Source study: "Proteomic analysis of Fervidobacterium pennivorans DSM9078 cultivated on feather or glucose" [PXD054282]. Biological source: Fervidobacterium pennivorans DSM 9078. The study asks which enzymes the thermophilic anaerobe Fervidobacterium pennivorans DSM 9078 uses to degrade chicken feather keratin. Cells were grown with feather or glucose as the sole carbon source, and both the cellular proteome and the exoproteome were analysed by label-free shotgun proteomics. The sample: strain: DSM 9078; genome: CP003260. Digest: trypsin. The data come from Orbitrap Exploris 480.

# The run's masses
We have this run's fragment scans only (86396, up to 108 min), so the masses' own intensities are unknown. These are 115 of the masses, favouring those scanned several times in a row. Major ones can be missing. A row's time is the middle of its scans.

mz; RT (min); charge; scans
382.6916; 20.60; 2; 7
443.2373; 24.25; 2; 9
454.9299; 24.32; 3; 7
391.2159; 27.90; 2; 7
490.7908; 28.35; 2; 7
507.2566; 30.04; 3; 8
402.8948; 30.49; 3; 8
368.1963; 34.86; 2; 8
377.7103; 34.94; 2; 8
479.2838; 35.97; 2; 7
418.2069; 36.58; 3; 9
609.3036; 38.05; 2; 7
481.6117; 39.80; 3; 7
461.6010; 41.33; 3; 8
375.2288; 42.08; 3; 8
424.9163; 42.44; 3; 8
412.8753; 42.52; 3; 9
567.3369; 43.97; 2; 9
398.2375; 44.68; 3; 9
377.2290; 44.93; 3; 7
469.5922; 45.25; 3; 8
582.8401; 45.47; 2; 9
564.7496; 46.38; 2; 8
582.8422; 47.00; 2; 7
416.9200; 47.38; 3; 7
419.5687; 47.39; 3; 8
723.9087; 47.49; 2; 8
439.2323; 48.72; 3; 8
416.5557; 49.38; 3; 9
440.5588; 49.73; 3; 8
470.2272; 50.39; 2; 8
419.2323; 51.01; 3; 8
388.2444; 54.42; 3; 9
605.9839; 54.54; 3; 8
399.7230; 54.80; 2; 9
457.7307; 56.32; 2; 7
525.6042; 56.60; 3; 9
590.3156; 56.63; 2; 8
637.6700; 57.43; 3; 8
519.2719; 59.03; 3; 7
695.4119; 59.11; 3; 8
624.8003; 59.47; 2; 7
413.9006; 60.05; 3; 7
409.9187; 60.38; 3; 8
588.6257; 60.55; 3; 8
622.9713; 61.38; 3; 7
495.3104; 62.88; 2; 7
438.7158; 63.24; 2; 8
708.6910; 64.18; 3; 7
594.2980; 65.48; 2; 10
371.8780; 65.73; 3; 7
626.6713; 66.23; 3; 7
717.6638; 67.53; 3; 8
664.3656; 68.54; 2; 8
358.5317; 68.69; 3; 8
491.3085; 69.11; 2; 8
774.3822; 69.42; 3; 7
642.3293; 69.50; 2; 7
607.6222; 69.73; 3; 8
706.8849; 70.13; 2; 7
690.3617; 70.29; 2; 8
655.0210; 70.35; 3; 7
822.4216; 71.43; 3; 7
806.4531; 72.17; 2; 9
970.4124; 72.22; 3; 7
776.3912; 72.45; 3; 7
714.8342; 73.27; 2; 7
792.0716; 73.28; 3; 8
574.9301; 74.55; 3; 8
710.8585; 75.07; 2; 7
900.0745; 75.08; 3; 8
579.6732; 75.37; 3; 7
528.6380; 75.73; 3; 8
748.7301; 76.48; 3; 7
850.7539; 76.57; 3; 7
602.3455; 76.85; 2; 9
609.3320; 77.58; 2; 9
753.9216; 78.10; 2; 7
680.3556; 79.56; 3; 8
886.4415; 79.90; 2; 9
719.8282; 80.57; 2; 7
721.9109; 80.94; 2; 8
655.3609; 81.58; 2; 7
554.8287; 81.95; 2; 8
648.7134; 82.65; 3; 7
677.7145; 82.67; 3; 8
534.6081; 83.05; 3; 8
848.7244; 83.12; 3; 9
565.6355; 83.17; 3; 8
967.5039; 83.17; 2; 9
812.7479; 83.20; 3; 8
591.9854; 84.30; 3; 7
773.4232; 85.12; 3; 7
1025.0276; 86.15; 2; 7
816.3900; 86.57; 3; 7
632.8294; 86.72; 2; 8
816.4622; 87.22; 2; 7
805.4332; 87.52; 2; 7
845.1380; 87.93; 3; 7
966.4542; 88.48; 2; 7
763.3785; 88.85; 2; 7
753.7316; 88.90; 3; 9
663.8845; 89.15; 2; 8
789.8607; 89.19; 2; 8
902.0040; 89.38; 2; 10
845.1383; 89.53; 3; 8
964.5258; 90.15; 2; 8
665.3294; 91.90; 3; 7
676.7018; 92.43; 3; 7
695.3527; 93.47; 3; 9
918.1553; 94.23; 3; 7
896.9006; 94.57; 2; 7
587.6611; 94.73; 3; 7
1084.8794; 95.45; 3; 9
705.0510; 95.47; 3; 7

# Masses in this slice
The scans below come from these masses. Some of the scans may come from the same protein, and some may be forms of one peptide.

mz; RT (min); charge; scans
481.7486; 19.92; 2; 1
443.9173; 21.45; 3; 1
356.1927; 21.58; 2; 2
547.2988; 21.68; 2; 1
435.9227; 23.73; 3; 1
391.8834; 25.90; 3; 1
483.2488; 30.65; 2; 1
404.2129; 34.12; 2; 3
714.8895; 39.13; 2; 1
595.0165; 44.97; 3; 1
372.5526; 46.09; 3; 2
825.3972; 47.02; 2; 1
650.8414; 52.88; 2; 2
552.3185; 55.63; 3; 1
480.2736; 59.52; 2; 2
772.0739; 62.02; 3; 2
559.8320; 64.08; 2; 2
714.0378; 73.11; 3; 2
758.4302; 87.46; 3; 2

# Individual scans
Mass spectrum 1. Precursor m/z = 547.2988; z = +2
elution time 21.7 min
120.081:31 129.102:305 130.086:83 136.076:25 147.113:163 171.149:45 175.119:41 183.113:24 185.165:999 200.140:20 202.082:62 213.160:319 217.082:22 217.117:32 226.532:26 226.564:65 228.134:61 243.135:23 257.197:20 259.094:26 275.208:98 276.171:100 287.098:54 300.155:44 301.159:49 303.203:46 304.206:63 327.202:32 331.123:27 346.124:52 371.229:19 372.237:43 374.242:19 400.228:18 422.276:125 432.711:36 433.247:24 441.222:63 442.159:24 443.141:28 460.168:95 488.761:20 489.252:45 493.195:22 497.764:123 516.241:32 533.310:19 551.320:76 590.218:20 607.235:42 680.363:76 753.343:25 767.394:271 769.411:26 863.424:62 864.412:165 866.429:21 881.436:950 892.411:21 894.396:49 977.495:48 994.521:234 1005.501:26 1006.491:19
Sequence: VLNSEEFKK (99%)
Source protein: Glutamyl-tRNA(Gln) amidotransferase subunit A (gatA, H9UEJ7)
Fragment ions:
- Imm-F, 120.081
- y1-18, 129.102
- y1-17, 130.086
- y1, 147.113
- a2, 185.165
- int LN-28, 200.140
- int NS, 202.082
- b2, 213.160
- int SE, 217.082
- int LN, 228.134
- y2-18, 257.197
- int EE, 259.094
- y2, 275.208
- int FK, 276.171
- b3, 327.202
- int NSE, 331.123
- int SEE, 346.124
- y3, 422.276
- y7-17^2, 432.711
- y7^2, 441.222
- int NSEE, 460.168
- y8-18^2, 488.761
- y8-17^2, 489.252
- int SEEF, 493.195
- y8^2, 497.764
- y4-18, 533.310
- y4, 551.320
- y5, 680.363
- y6, 767.394
- y7-18, 863.424
- y7-17, 864.412
- y7, 881.436
- y8-17, 977.495
- y8, 994.521

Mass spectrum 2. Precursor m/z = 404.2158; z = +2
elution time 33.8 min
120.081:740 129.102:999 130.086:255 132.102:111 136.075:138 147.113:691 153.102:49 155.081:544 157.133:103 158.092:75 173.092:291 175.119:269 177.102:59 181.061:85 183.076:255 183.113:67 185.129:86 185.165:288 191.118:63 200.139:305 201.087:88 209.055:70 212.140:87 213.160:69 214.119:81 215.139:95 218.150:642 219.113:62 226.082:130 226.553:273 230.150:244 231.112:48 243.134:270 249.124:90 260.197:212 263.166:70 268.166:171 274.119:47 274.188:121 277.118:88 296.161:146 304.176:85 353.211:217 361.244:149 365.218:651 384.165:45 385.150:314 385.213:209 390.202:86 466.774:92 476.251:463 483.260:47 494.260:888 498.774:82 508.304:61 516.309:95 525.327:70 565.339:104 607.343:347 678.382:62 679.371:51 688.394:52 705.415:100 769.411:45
Sequence: EAIEFAK (99%)
Source protein: Glutamyl-tRNA(Gln) amidotransferase subunit A (gatA, H9UEJ7)
Fragment ions:
- Imm-F, 120.081
- y1-18, 129.102
- y1-17, 130.086
- y1, 147.113
- int AI-28, 157.133
- a2, 173.092
- b2-18, 183.076
- int AI, 185.129
- int FA-28, 191.118
- y2-18, 200.139
- b2, 201.087
- int IE-28, 215.139
- y2, 218.150
- int FA, 219.113
- int IE, 243.134
- int EF-28, 249.124
- int EF, 277.118
- b3-18, 296.161
- y5^2, 304.176
- y3, 365.218
- int IEF, 390.202
- y4-18, 476.251
- y4, 494.260
- y5, 607.343
- y6, 678.382

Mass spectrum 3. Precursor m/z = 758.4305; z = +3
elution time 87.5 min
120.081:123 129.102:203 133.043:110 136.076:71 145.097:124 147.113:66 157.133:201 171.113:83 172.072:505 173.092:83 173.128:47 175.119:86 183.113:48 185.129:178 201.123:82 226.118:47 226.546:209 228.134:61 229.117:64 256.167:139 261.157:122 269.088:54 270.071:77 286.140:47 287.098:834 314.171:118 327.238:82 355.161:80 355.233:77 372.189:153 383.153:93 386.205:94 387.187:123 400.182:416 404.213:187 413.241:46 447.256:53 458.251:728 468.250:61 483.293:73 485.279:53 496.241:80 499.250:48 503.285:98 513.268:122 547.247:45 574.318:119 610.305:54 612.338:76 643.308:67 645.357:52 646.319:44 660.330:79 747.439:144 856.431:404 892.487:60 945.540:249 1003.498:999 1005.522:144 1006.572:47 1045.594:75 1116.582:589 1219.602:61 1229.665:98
Sequence: ALEVIEKEDKILNAFISVNK (90%)
Source protein: Glutamyl-tRNA(Gln) amidotransferase subunit A (gatA, H9UEJ7)
Fragment ions:
- Imm-F, 120.081
- y1-18, 129.102
- y1, 147.113
- a2, 157.133
- b2, 185.129
- y2, 261.157
- b3, 314.171
- b4, 413.241
- y4, 447.256
- y9^2, 503.285
- y8, 892.487

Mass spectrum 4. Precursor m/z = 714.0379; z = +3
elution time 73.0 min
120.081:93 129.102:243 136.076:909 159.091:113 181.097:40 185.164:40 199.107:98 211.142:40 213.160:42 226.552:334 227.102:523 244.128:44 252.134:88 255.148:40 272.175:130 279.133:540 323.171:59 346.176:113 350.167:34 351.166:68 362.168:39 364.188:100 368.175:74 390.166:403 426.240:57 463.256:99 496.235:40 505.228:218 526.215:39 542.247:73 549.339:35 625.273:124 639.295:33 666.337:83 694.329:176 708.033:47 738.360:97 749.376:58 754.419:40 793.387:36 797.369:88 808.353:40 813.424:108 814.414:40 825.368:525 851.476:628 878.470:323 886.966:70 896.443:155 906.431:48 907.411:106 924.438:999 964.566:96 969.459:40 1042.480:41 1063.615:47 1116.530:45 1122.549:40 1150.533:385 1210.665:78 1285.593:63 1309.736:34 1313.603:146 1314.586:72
Sequence: QPAAFC(+57.02)GVVGFKPSYGLVSR (90%)
Source protein: Glutamyl-tRNA(Gln) amidotransferase subunit A (gatA, H9UEJ7)
Fragment ions:
- Imm-F, 120.081
- Imm-Y, 136.076
- b4-17, 351.166
- precursor-18^3, 708.033
- y15^2, 813.424
- y8, 878.470
- y16^2, 886.966
- b10-18, 969.459
- b11-18, 1116.530
- y11, 1210.665
- y12, 1309.736
Probably mixed in: YSIVIPPPNITGR, charge 2, m/z 713.91; its peaks: b3 364.188, b4 463.256, y7 754.419, y8 851.476, y9 964.566

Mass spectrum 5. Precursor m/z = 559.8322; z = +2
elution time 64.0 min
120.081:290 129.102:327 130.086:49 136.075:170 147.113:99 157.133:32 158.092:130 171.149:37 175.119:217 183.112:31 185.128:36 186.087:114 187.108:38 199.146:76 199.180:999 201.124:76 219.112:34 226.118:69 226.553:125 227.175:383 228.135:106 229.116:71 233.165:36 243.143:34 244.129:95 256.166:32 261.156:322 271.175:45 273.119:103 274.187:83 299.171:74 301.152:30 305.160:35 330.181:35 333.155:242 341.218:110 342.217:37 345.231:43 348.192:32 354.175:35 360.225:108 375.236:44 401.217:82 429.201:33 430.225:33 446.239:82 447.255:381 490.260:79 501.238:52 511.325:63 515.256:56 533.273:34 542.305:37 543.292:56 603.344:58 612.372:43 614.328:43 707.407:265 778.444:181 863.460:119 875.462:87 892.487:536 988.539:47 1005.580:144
Compared with scan 3, this peptide measures about 1154.62 Da lighter. Shared peaks include scan 3's y1, y2, y4 and y8.
Sequence: ILNAFISVNK (99%)
Source protein: Glutamyl-tRNA(Gln) amidotransferase subunit A (gatA, H9UEJ7)
Fragment ions:
- Imm-F, 120.081
- y1-18, 129.102
- y1-17, 130.086
- y1, 147.113
- int NA-28, 158.092
- int IS-18, 183.112
- int NA, 186.087
- int SV, 187.108
- a2, 199.180
- int IS, 201.124
- int AF, 219.112
- b2, 227.175
- int LN, 228.135
- y2-18, 243.143
- y2-17, 244.129
- y2, 261.156
- int LNA, 299.171
- int SVN, 301.152
- int FIS-18, 330.181
- int NAF, 333.155
- b3, 341.218
- int FIS, 348.192
- y3, 360.225
- y4-17, 430.225
- int LNAF, 446.239
- y4, 447.255
- y6, 707.407
- y7, 778.444
- y8-17, 875.462
- y8, 892.487
- y9-17, 988.539
- y9, 1005.580

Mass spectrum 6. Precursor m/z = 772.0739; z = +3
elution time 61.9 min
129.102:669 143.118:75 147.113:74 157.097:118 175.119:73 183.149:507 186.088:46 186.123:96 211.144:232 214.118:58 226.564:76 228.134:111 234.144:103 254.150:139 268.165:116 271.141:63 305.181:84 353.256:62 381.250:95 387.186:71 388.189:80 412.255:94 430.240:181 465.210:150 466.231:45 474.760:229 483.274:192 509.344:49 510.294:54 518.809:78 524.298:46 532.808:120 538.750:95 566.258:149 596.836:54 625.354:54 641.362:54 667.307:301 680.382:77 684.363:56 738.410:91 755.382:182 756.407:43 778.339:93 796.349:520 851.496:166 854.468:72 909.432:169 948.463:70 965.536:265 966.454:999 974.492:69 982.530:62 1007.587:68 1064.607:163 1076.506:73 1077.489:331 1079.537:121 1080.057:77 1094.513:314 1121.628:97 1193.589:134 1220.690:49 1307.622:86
Sequence: GVPIGIKDNINVQGIETTC(+57.02)ASK (99%)
Source protein: Glutamyl-tRNA(Gln) amidotransferase subunit A (gatA, H9UEJ7)
Fragment ions:
- a2, 129.102
- y1, 147.113
- b2, 157.097
- int PI-28, 183.149
- int QG, 186.088
- int NV-28, 186.123
- int PI, 211.144
- int NV, 214.118
- int NI, 228.134
- y2, 234.144
- b3, 254.150
- int PIG, 268.165
- y3, 305.181
- int PIGI, 381.250
- y4, 465.210
- int PIGIK, 509.344
- y10-18^2, 538.750
- y5, 566.258
- y6, 667.307
- y7-18, 778.339
- y7, 796.349
- y8, 909.432
- y9, 966.454
- y18^2, 974.492
- b10, 1007.587
- y10-18, 1076.506
- y10-17, 1077.489
- y10, 1094.513
- b11, 1121.628
- y11, 1193.589
- b12, 1220.690
- y12, 1307.622

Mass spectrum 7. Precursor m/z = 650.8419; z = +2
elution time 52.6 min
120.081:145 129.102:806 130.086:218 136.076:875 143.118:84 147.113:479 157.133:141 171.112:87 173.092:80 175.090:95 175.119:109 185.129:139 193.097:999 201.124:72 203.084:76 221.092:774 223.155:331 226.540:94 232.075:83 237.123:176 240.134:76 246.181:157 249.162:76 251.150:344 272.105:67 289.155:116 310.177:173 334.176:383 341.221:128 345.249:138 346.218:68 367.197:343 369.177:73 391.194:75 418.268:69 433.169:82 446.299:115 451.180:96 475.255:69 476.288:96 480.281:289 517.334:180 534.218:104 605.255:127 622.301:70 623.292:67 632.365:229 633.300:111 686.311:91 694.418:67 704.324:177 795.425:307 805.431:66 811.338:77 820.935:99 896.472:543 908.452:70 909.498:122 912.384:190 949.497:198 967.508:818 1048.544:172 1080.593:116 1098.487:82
Sequence: GYIATYDATVVK (99%)
Source protein: Glutamyl-tRNA(Gln) amidotransferase subunit A (gatA, H9UEJ7)
Fragment ions:
- y1-18, 129.102
- y1-17, 130.086
- Imm-Y, 136.076
- y1, 147.113
- int IA-28, 157.133
- int AT, 173.092
- int IA, 185.129
- a2, 193.097
- int TV, 201.124
- b2-18, 203.084
- b2, 221.092
- y2, 246.181
- b3, 334.176
- y3, 345.249
- y4, 446.299
- int ATYD, 451.180
- y9-18^2, 475.255
- y5, 517.334
- y6, 632.365
- y7, 795.425
- y8, 896.472
- y9-18, 949.497
- y9, 967.508
- y10, 1080.593

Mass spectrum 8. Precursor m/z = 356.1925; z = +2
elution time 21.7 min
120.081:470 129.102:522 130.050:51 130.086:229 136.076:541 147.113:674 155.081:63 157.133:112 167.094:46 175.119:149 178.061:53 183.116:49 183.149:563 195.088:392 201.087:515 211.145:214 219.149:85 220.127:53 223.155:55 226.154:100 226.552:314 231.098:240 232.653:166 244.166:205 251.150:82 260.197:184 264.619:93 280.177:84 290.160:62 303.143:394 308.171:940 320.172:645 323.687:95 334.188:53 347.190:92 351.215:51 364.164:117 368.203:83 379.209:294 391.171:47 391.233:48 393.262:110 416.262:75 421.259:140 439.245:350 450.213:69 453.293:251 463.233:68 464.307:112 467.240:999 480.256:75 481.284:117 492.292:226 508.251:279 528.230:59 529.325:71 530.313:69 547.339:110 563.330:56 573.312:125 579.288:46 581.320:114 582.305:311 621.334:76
Sequence: no peptide assigned

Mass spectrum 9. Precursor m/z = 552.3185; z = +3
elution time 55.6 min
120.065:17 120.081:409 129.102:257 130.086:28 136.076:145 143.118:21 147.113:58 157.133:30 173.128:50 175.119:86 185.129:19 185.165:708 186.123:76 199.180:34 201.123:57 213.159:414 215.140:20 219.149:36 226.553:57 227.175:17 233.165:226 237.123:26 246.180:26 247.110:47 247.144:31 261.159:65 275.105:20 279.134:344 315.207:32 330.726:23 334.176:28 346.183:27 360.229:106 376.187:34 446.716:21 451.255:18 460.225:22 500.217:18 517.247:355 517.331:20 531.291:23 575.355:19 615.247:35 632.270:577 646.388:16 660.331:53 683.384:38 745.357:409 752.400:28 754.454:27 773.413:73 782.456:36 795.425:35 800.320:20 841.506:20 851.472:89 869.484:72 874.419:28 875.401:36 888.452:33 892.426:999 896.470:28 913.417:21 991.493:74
Compared with scan 7, the neutral mass is about 354.26 Da heavier. The peaks in common include that scan's y1, y2, y5, y7 and y8. Shifted by that mass: scan 7's b2 to 575.355 (b5 here).
Sequence: ILKGYIATYDATVVK (90%)
Source protein: Glutamyl-tRNA(Gln) amidotransferase subunit A (gatA, H9UEJ7)
Fragment ions:
- y1-18, 129.102
- y1-17, 130.086
- Imm-Y, 136.076
- y1, 147.113
- y3^2, 173.128
- a2, 199.180
- y4-17^2, 215.140
- b2, 227.175
- y2, 246.180
- y5, 517.331
- b5, 575.355
- y7, 795.425
- y8, 896.470
Probably mixed in: LVFLDGNGNR, charge 2, m/z 552.79; its peaks: y1 175.119, b2 213.159, y3 346.183, b3 360.229, y4 460.225, y5 517.247, y6 632.270, y7 745.357, y8 892.426, y9 991.493

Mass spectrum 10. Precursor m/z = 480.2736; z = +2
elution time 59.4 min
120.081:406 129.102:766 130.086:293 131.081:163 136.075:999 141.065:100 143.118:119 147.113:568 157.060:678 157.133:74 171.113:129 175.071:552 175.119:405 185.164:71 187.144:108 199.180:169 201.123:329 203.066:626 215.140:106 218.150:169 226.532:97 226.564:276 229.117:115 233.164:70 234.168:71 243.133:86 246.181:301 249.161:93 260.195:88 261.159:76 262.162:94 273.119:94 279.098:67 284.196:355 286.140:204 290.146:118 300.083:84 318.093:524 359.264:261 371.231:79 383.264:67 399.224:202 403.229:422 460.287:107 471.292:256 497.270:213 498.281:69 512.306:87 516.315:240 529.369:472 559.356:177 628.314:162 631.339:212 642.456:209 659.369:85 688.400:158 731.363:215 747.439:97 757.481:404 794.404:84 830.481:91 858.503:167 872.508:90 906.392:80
Sequence: SDDLGILVK (99%)
Source protein: Glutamyl-tRNA(Gln) amidotransferase subunit A (gatA, H9UEJ7)
Fragment ions:
- y1-18, 129.102
- y1-17, 130.086
- y1, 147.113
- a2, 175.071
- b2, 203.066
- y2, 246.181
- int LGI, 284.196
- int DLG, 286.140
- b3-18, 300.083
- b3, 318.093
- y3, 359.264
- int GILV, 383.264
- int DLGI, 399.224
- y5, 529.369
- y6, 642.456
- y7, 757.481
- y8, 872.508
Probably mixed in: EGTKVMYDILDR, charge 3, m/z 480.58; its peaks: y1 175.119, y2 290.146, y3 403.229, y4 516.315, y5 631.339, y6 794.404

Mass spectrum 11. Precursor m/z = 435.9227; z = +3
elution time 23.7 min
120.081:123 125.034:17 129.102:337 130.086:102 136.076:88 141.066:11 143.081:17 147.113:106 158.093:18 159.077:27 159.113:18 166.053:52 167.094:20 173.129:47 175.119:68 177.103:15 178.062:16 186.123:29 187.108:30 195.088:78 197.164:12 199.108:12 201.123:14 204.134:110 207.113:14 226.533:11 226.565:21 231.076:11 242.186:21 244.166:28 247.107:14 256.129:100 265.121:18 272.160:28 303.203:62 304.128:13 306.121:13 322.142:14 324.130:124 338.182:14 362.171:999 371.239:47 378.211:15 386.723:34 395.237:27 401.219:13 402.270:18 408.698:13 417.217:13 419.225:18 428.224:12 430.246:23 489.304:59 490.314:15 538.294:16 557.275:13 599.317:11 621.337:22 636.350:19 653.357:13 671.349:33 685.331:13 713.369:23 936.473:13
Sequence: KLKENGFSVVGK (99%)
Source protein: Glutamyl-tRNA(Gln) amidotransferase subunit A (gatA, H9UEJ7)
Fragment ions:
- Imm-F, 120.081
- y1-18, 129.102
- y1-17, 130.086
- y1, 147.113
- y2-18, 186.123
- y2-17, 187.108
- y2, 204.134
- b2, 242.186
- y3, 303.203
- y4, 402.270
- precursor-17^3, 430.246
- y5, 489.304
- b6-17, 653.357
- y9, 936.473

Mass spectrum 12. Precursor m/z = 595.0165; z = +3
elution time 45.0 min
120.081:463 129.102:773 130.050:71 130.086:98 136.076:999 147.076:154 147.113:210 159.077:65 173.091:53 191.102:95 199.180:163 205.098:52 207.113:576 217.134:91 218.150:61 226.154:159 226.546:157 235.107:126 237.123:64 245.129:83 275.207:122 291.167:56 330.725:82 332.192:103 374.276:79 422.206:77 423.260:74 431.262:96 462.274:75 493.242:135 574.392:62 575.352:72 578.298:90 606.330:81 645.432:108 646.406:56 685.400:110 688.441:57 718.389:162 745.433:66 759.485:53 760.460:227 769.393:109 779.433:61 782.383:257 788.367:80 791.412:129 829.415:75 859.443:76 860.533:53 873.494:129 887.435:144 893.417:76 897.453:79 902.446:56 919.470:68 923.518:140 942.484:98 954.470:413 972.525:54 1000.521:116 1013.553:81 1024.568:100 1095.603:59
Compared with scan 9, the neutral mass is about 128.09 Da heavier. Shared peaks include scan 9's b5 and y1. Shifted by that mass: that scan's y2 to 374.276 (y3 here), y5 to 645.432 (y6 here), y7 to 923.518 (y8 here), y8 to 1024.568 (y9 here).
Sequence: ILKGYIATYDATVVKK (99%)
Source protein: Glutamyl-tRNA(Gln) amidotransferase subunit A (gatA, H9UEJ7)
Fragment ions:
- y1-18, 129.102
- y1-17, 130.086
- Imm-Y, 136.076
- y1, 147.113
- a2, 199.180
- y2, 275.207
- y3, 374.276
- int LKGY, 462.274
- y5, 574.392
- b5, 575.352
- y6, 645.432
- b6, 688.441
- b7, 759.485
- y7, 760.460
- b8, 860.533
- y8, 923.518
- y9, 1024.568
- y10, 1095.603
Probably mixed in: AYGGAYIAMGSK, charge 2, m/z 594.79; its peaks: b2 235.107, y3 291.167, y4 422.206, y5 493.242, y6 606.330, y7 769.393, y9 897.453, y10 954.470

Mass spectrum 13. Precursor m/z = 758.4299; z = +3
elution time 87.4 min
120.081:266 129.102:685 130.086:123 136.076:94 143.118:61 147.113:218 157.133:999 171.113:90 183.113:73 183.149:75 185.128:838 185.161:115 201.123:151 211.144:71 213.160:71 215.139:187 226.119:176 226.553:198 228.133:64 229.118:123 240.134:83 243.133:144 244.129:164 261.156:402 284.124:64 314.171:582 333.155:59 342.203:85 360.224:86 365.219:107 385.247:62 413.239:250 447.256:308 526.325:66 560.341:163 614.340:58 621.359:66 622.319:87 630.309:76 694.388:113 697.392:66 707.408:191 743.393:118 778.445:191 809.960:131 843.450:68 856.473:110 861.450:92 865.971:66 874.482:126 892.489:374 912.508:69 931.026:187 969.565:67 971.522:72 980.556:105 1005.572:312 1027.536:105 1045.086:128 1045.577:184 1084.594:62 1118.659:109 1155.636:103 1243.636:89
The same precursor as scan 3 and at about the same time. Shared peaks include scan 3's b2, b3, b4, y1, y2, y4 and y8.
Sequence: ALEVIEKEDKILNAFISVNK (99%)
Source protein: Glutamyl-tRNA(Gln) amidotransferase subunit A (gatA, H9UEJ7)
Fragment ions:
- Imm-F, 120.081
- y1-18, 129.102
- y1-17, 130.086
- y1, 147.113
- a2, 157.133
- int IS-18, 183.113
- b2, 185.128
- int IS, 201.123
- int VI, 213.160
- int LE-28, 215.139
- int LN, 228.133
- int EV, 229.118
- int LE, 243.133
- y2-17, 244.129
- y2, 261.156
- b3, 314.171
- int NAF, 333.155
- int LEV, 342.203
- y3, 360.224
- a4, 385.247
- b4, 413.239
- y4, 447.256
- b5, 526.325
- y5, 560.341
- y6, 707.408
- y7, 778.445
- y14^2, 809.960
- y15-17^2, 865.971
- y15^2, 874.482
- y8, 892.489
- b8, 912.508
- y16^2, 931.026
- y17^2, 980.556
- y9, 1005.572
- b9, 1027.536
- y18^2, 1045.086
- y10, 1118.659
- b10, 1155.636

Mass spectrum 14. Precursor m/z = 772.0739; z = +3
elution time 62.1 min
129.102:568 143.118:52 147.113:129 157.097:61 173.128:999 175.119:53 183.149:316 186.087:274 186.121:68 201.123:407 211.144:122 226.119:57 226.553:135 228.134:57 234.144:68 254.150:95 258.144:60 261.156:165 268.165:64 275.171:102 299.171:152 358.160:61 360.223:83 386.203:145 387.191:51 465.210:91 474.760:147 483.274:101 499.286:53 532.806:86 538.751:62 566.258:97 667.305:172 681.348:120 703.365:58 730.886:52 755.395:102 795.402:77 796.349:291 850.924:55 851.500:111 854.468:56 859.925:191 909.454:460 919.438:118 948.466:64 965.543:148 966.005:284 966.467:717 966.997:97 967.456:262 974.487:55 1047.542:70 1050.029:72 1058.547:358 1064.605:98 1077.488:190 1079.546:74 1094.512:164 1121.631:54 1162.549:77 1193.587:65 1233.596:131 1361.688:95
The same precursor as scan 6 and at about the same time. Shared peaks include scan 6's y4, y5, y6, y7, y9, y10, y11 and y18^2.
Sequence: GVPIGIKDNINVQGIETTC(+57.02)ASK (99%)
Source protein: Glutamyl-tRNA(Gln) amidotransferase subunit A (gatA, H9UEJ7)
Fragment ions:
- a2, 129.102
- y1, 147.113
- b2, 157.097
- y2, 234.144
- b3, 254.150
- int PIG, 268.165
- int QGI, 299.171
- y4, 465.210
- y10-18^2, 538.751
- y5, 566.258
- y6, 667.305
- y7, 796.349
- y9, 966.467
- y18^2, 974.487
- y10-17, 1077.488
- y20^2, 1079.546
- y10, 1094.512
- b11, 1121.631
- y11, 1193.587

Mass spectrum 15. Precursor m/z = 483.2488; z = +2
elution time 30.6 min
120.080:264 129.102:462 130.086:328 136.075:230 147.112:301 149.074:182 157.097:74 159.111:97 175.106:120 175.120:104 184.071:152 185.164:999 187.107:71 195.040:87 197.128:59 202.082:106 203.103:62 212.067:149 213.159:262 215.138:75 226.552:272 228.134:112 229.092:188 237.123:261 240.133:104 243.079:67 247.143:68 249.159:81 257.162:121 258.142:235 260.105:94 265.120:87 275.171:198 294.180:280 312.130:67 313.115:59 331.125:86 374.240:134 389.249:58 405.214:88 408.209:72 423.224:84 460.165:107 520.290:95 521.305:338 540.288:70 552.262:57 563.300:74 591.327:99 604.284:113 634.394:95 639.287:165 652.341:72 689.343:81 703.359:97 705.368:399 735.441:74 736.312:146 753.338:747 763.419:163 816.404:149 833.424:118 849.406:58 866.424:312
Compared with scan 1, the neutral mass is about 128.10 Da lighter. Recurring here: that scan's b2 and y1. Moved by the same mass: that scan's y3 to 294.180 (y2 here), y4 to 423.224 (y3 here), y5 to 552.262 (y4 here), y7 to 753.338 (y6 here), y8 to 866.424 (y7 here).
Sequence: VLNSEEFK (99%)
Source protein: Glutamyl-tRNA(Gln) amidotransferase subunit A (gatA, H9UEJ7)
Fragment ions:
- Imm-F, 120.080
- y1-18, 129.102
- y1-17, 130.086
- y1, 147.112
- a2, 185.164
- b2, 213.159
- y2, 294.180
- int NSE-18, 313.115
- int NSE, 331.125
- y3-18, 405.214
- y3, 423.224
- int NSEE, 460.165
- y4, 552.262
- y6-17, 736.312
- y6, 753.338
- y7, 866.424

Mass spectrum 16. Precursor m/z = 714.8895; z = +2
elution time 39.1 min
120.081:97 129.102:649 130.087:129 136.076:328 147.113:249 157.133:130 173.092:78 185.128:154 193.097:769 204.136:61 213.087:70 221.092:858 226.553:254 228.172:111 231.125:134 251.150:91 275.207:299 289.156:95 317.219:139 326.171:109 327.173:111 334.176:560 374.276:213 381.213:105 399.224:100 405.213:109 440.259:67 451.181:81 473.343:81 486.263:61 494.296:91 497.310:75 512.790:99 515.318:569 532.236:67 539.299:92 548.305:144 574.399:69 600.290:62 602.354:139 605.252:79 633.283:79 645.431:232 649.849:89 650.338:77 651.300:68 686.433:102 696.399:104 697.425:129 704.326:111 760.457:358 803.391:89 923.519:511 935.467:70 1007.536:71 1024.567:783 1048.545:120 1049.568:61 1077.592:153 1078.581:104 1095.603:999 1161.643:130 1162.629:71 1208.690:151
Against scan 7, the neutral mass is about 128.10 Da heavier. The peaks in common include that scan's b2, b3 and y1. Shifted by that mass: that scan's y2 to 374.276 (y3 here), y3 to 473.343 (y4 here), y5 to 645.431 (y6 here), y6 to 760.457 (y7 here), y7 to 923.519 (y8 here).
Sequence: GYIATYDATVVKK (99%)
Source protein: Glutamyl-tRNA(Gln) amidotransferase subunit A (gatA, H9UEJ7)
Fragment ions:
- y1-18, 129.102
- y1-17, 130.087
- Imm-Y, 136.076
- y1, 147.113
- int IA-28, 157.133
- int AT, 173.092
- int IA, 185.128
- a2, 193.097
- b2, 221.092
- int VK, 228.172
- y2, 275.207
- b3, 334.176
- y3, 374.276
- b4, 405.213
- int ATYD, 451.181
- y4, 473.343
- y9^2, 512.790
- y10-18^2, 539.299
- y10^2, 548.305
- y6, 645.431
- y7, 760.457
- y8, 923.519
- y9-17, 1007.536
- y9, 1024.567
- y10-18, 1077.592
- y10-17, 1078.581
- y10, 1095.603
- y11, 1208.690

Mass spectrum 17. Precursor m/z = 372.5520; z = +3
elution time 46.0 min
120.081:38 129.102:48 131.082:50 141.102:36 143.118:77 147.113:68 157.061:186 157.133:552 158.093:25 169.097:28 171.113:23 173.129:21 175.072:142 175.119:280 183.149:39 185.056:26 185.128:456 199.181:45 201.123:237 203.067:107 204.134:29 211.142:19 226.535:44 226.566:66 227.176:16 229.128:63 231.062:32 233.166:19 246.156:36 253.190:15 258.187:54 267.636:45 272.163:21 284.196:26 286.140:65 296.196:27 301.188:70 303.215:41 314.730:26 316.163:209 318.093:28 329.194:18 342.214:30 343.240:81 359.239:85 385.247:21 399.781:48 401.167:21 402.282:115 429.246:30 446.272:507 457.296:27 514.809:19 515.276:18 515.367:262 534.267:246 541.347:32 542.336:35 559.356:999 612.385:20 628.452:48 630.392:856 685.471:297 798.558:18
Relative to scan 10, the neutral mass is about 156.10 Da heavier. Shared peaks include scan 10's b2 and b3. Shifted by that mass: that scan's y1 to 303.215 (y2 here), y2 to 402.282 (y3 here), y3 to 515.367 (y4 here), y5 to 685.471 (y6 here), y6 to 798.558 (y7 here).
Sequence: SDDLGILVKR (99%)
Source protein: Glutamyl-tRNA(Gln) amidotransferase subunit A (gatA, H9UEJ7)
Fragment ions:
- y1-17, 158.093
- a2, 175.072
- y1, 175.119
- b2-18, 185.056
- b2, 203.067
- y4^2, 258.187
- int LGI, 284.196
- int DLG, 286.140
- y2, 303.215
- y5^2, 314.730
- b3, 318.093
- y6^2, 343.240
- y7^2, 399.781
- int DDLG, 401.167
- y3, 402.282
- y8^2, 457.296
- y9^2, 514.809
- y4, 515.367
- y5, 628.452
- y6, 685.471
- y7, 798.558
Probably mixed in: IALSLAR, charge 2, m/z 372.24; its peaks: b2 185.128, y2 246.156, y3 359.239, b4 385.247, y4 446.272, y5 559.356, y6 630.392

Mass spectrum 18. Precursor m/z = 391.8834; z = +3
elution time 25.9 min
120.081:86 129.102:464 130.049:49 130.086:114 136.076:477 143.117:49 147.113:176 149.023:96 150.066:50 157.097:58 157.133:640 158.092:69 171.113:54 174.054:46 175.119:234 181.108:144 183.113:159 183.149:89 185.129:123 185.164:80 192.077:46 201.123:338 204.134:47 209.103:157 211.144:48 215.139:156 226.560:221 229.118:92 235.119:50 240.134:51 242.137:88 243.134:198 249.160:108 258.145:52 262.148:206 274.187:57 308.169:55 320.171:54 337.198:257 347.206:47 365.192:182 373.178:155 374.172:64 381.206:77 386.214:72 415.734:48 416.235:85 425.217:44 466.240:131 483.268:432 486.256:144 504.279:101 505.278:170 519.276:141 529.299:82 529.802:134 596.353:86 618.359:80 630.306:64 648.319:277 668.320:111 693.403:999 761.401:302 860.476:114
Relative to scan 13, the neutral mass is about 1099.64 Da lighter. Recurring here: that scan's b2 and y1. Moved by the same mass, divided by the ion's charge: that scan's y16^2 to 381.206 (y6^2 here).
Sequence: ALEVIEKEDK (99%)
Source protein: Glutamyl-tRNA(Gln) amidotransferase subunit A (gatA, H9UEJ7)
Fragment ions:
- y1-18, 129.102
- y1-17, 130.086
- y1, 147.113
- a2, 157.133
- b2, 185.129
- y3-18, 373.178
- y6^2, 381.206
- precursor-17^3, 386.214
- y8-18^2, 486.256
- y4, 519.276
- y5-18, 630.306
- y5, 648.319
- y6, 761.401
- y7, 860.476

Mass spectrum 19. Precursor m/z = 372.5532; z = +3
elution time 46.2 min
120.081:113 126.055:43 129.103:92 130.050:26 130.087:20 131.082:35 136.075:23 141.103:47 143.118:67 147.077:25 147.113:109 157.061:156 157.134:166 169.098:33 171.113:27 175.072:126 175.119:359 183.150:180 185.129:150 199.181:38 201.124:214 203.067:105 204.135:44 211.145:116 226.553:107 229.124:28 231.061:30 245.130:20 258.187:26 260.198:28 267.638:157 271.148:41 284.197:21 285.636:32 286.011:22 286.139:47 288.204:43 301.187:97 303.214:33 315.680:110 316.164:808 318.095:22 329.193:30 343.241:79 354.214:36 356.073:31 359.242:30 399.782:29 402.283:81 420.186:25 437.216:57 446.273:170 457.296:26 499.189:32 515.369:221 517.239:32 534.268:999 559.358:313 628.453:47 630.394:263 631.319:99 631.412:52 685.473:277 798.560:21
Same precursor as scan 17 and at about the same time. The peaks in common include that scan's y4, y4^2, y5, y6, y6^2, y7, y7^2 and y8^2.
Sequence: SDDLGILVKR (99%)
Source protein: Glutamyl-tRNA(Gln) amidotransferase subunit A (gatA, H9UEJ7)
Fragment ions:
- a2, 175.072
- y1, 175.119
- b2, 203.067
- y4^2, 258.187
- int LGI, 284.197
- int DLG, 286.139
- y2, 303.214
- b3, 318.095
- y6^2, 343.241
- y7^2, 399.782
- y3, 402.283
- y8^2, 457.296
- y4, 515.369
- y5, 628.453
- y6, 685.473
- y7, 798.560
Probably mixed in: IALSLAR, charge 2, m/z 372.24; its peaks: b2 185.129, y3 359.242, y4 446.273, y5 559.358, y6 630.394

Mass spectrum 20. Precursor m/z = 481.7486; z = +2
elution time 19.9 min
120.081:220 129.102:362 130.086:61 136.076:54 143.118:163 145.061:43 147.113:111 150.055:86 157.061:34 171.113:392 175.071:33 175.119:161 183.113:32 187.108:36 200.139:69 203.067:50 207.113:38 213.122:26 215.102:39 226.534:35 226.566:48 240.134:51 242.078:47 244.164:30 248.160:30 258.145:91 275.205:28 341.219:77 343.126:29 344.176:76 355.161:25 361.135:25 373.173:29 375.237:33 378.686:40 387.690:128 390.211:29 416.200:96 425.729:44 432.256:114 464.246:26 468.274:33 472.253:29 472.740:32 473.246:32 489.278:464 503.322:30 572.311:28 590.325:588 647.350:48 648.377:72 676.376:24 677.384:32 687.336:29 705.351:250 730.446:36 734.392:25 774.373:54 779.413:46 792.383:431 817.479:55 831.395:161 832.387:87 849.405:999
Sequence: LGSDTGGSIR (99%)
Source protein: Glutamyl-tRNA(Gln) amidotransferase subunit A (gatA, H9UEJ7)
Fragment ions:
- a2, 143.118
- int GS, 145.061
- b2, 171.113
- int SD-28, 175.071
- y1, 175.119
- int SD, 203.067
- b3-18, 240.134
- b3, 258.145
- y7-18^2, 344.176
- b4-18, 355.161
- int GSDT, 361.135
- b4, 373.173
- y3, 375.237
- y8-18^2, 387.690
- y9-18^2, 416.200
- y4, 432.256
- y5-17, 472.253
- precursor-18^2, 472.740
- precursor-18^2+i, 473.246
- y5, 489.278
- y6-18, 572.311
- y6, 590.325
- y7-18, 687.336
- y7, 705.351
- y8-18, 774.373
- y8, 792.383
- y9-18, 831.395
- y9, 849.405

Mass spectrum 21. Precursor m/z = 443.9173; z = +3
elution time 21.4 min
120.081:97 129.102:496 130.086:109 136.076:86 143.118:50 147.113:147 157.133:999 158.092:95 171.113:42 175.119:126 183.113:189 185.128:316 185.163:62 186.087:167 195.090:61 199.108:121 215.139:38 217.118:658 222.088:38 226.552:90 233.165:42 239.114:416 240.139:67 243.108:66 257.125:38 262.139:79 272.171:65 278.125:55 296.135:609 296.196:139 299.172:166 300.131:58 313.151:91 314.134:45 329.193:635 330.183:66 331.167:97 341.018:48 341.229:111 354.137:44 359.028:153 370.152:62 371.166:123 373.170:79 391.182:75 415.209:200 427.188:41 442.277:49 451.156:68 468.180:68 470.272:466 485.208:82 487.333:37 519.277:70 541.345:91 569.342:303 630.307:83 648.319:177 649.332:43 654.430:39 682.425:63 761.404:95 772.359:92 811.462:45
Relative to scan 18, this peptide measures about 156.10 Da heavier. Shared peaks include scan 18's y1, y4, y5 and y6. Moved by the same mass: scan 18's b2 to 341.229 (b3 here).
Sequence: RALEVIEKEDK (99%)
Source protein: Glutamyl-tRNA(Gln) amidotransferase subunit A (gatA, H9UEJ7)
Fragment ions:
- y1-18, 129.102
- y1-17, 130.086
- y1, 147.113
- y2, 262.139
- b3, 341.229
- y3-18, 373.170
- y3, 391.182
- a4, 442.277
- b4, 470.272
- y4, 519.277
- a5, 541.345
- b5, 569.342
- y5-18, 630.307
- y5, 648.319
- a6, 654.430
- b6, 682.425
- y6, 761.404
- b7, 811.462

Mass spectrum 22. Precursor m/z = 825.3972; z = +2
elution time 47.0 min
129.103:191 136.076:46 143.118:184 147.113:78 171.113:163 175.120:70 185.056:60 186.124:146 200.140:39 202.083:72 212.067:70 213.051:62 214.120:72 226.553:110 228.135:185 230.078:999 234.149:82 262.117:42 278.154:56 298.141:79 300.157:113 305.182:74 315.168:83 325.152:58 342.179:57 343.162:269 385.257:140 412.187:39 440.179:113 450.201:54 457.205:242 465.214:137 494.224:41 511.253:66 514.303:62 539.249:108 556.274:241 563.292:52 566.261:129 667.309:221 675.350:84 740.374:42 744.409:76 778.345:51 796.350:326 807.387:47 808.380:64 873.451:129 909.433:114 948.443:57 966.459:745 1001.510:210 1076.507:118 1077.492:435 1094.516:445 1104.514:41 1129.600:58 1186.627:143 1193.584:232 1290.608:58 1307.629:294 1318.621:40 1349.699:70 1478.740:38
Relative to scan 6, this peptide measures about 664.42 Da lighter. Recurring here: that scan's y5, y6, y7, y8, y9, y10, y11 and y12. Moved by the same mass: scan 6's b10 to 343.162 (b3 here), b11 to 457.205 (b4 here), b12 to 556.274 (b5 here).
Sequence: DNINVQGIETTC(+57.02)ASK (99%)
Source protein: Glutamyl-tRNA(Gln) amidotransferase subunit A (gatA, H9UEJ7)
Fragment ions:
- y1-18, 129.103
- int GI-28, 143.118
- y1, 147.113
- int GI, 171.113
- int NV-28, 186.124
- int NI-28, 200.140
- a2, 202.083
- b2-18, 212.067
- b2-17, 213.051
- int NV, 214.120
- int NI, 228.135
- b2, 230.078
- y2, 234.149
- int GIE, 300.157
- y3, 305.182
- a3, 315.168
- b3-18, 325.152
- int NIN, 342.179
- b3, 343.162
- b4-17, 440.179
- b4, 457.205
- y4, 465.214
- b5-17, 539.249
- b5, 556.274
- y5, 566.261
- y6, 667.309
- y7-18, 778.345
- y7, 796.350
- y8, 909.433
- y9-18, 948.443
- y9, 966.459
- y10-18, 1076.507
- y10-17, 1077.492
- y10, 1094.516
- y11, 1193.584
- y12-17, 1290.608
- y12, 1307.629

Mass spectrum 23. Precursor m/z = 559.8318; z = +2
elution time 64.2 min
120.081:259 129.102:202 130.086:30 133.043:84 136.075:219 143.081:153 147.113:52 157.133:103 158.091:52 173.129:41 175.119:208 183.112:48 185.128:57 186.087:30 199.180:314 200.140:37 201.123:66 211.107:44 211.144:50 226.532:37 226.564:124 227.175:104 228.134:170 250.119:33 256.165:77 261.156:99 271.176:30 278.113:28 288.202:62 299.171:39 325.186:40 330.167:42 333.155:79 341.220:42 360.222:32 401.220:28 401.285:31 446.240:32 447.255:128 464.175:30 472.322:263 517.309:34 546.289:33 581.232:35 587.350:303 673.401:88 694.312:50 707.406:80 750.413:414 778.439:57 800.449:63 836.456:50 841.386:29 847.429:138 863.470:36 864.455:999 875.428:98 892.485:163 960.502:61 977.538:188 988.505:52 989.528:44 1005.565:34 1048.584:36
The same precursor as scan 5 and at about the same time. Shared peaks include scan 5's y1, y2, y3, y4, y6, y7, y8 and y9.
Sequence: ILNAFISVNK (99%)
Source protein: Glutamyl-tRNA(Gln) amidotransferase subunit A (gatA, H9UEJ7)
Fragment ions:
- Imm-F, 120.081
- y1-18, 129.102
- y1-17, 130.086
- y1, 147.113
- a2, 199.180
- b2, 227.175
- y2, 261.156
- int LNA, 299.171
- int NAF, 333.155
- b3, 341.220
- y3, 360.222
- int LNAF, 446.240
- y4, 447.255
- y6, 707.406
- y7, 778.439
- y8, 892.485
- y9, 1005.565

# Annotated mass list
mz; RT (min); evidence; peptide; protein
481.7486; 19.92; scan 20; LGSDTGGSIR; gatA
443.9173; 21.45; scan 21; RALEVIEKEDK; gatA
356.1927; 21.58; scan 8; unknown; -
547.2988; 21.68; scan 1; VLNSEEFKK; gatA
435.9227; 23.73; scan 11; KLKENGFSVVGK; gatA
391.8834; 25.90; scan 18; ALEVIEKEDK; gatA
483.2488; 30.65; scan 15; VLNSEEFK; gatA
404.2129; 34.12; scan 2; EAIEFAK; gatA
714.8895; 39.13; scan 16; GYIATYDATVVKK; gatA
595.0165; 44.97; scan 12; ILKGYIATYDATVVKK; gatA
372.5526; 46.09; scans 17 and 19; SDDLGILVKR; gatA
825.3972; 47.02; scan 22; DNINVQGIETTC(+57.02)ASK; gatA
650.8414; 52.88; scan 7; GYIATYDATVVK; gatA
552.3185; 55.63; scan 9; ILKGYIATYDATVVK; gatA
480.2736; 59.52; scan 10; SDDLGILVK; gatA
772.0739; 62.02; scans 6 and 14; GVPIGIKDNINVQGIETTC(+57.02)ASK; gatA
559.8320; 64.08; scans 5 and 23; ILNAFISVNK; gatA
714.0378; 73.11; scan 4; QPAAFC(+57.02)GVVGFKPSYGLVSR; gatA
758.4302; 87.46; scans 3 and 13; ALEVIEKEDKILNAFISVNK; gatA

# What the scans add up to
- Scans 1, 2, 3, 4, 5, 6, 7, 9, 10, 11, 12, 13, 14, 15, 16, 17, 18, 19, 20, 21, 22 and 23: 18 peptides of Glutamyl-tRNA(Gln) amidotransferase subunit A (gatA, H9UEJ7). These scans cover residues 5-13, 18-54, 59-107 and 157-186 of its 464 residues.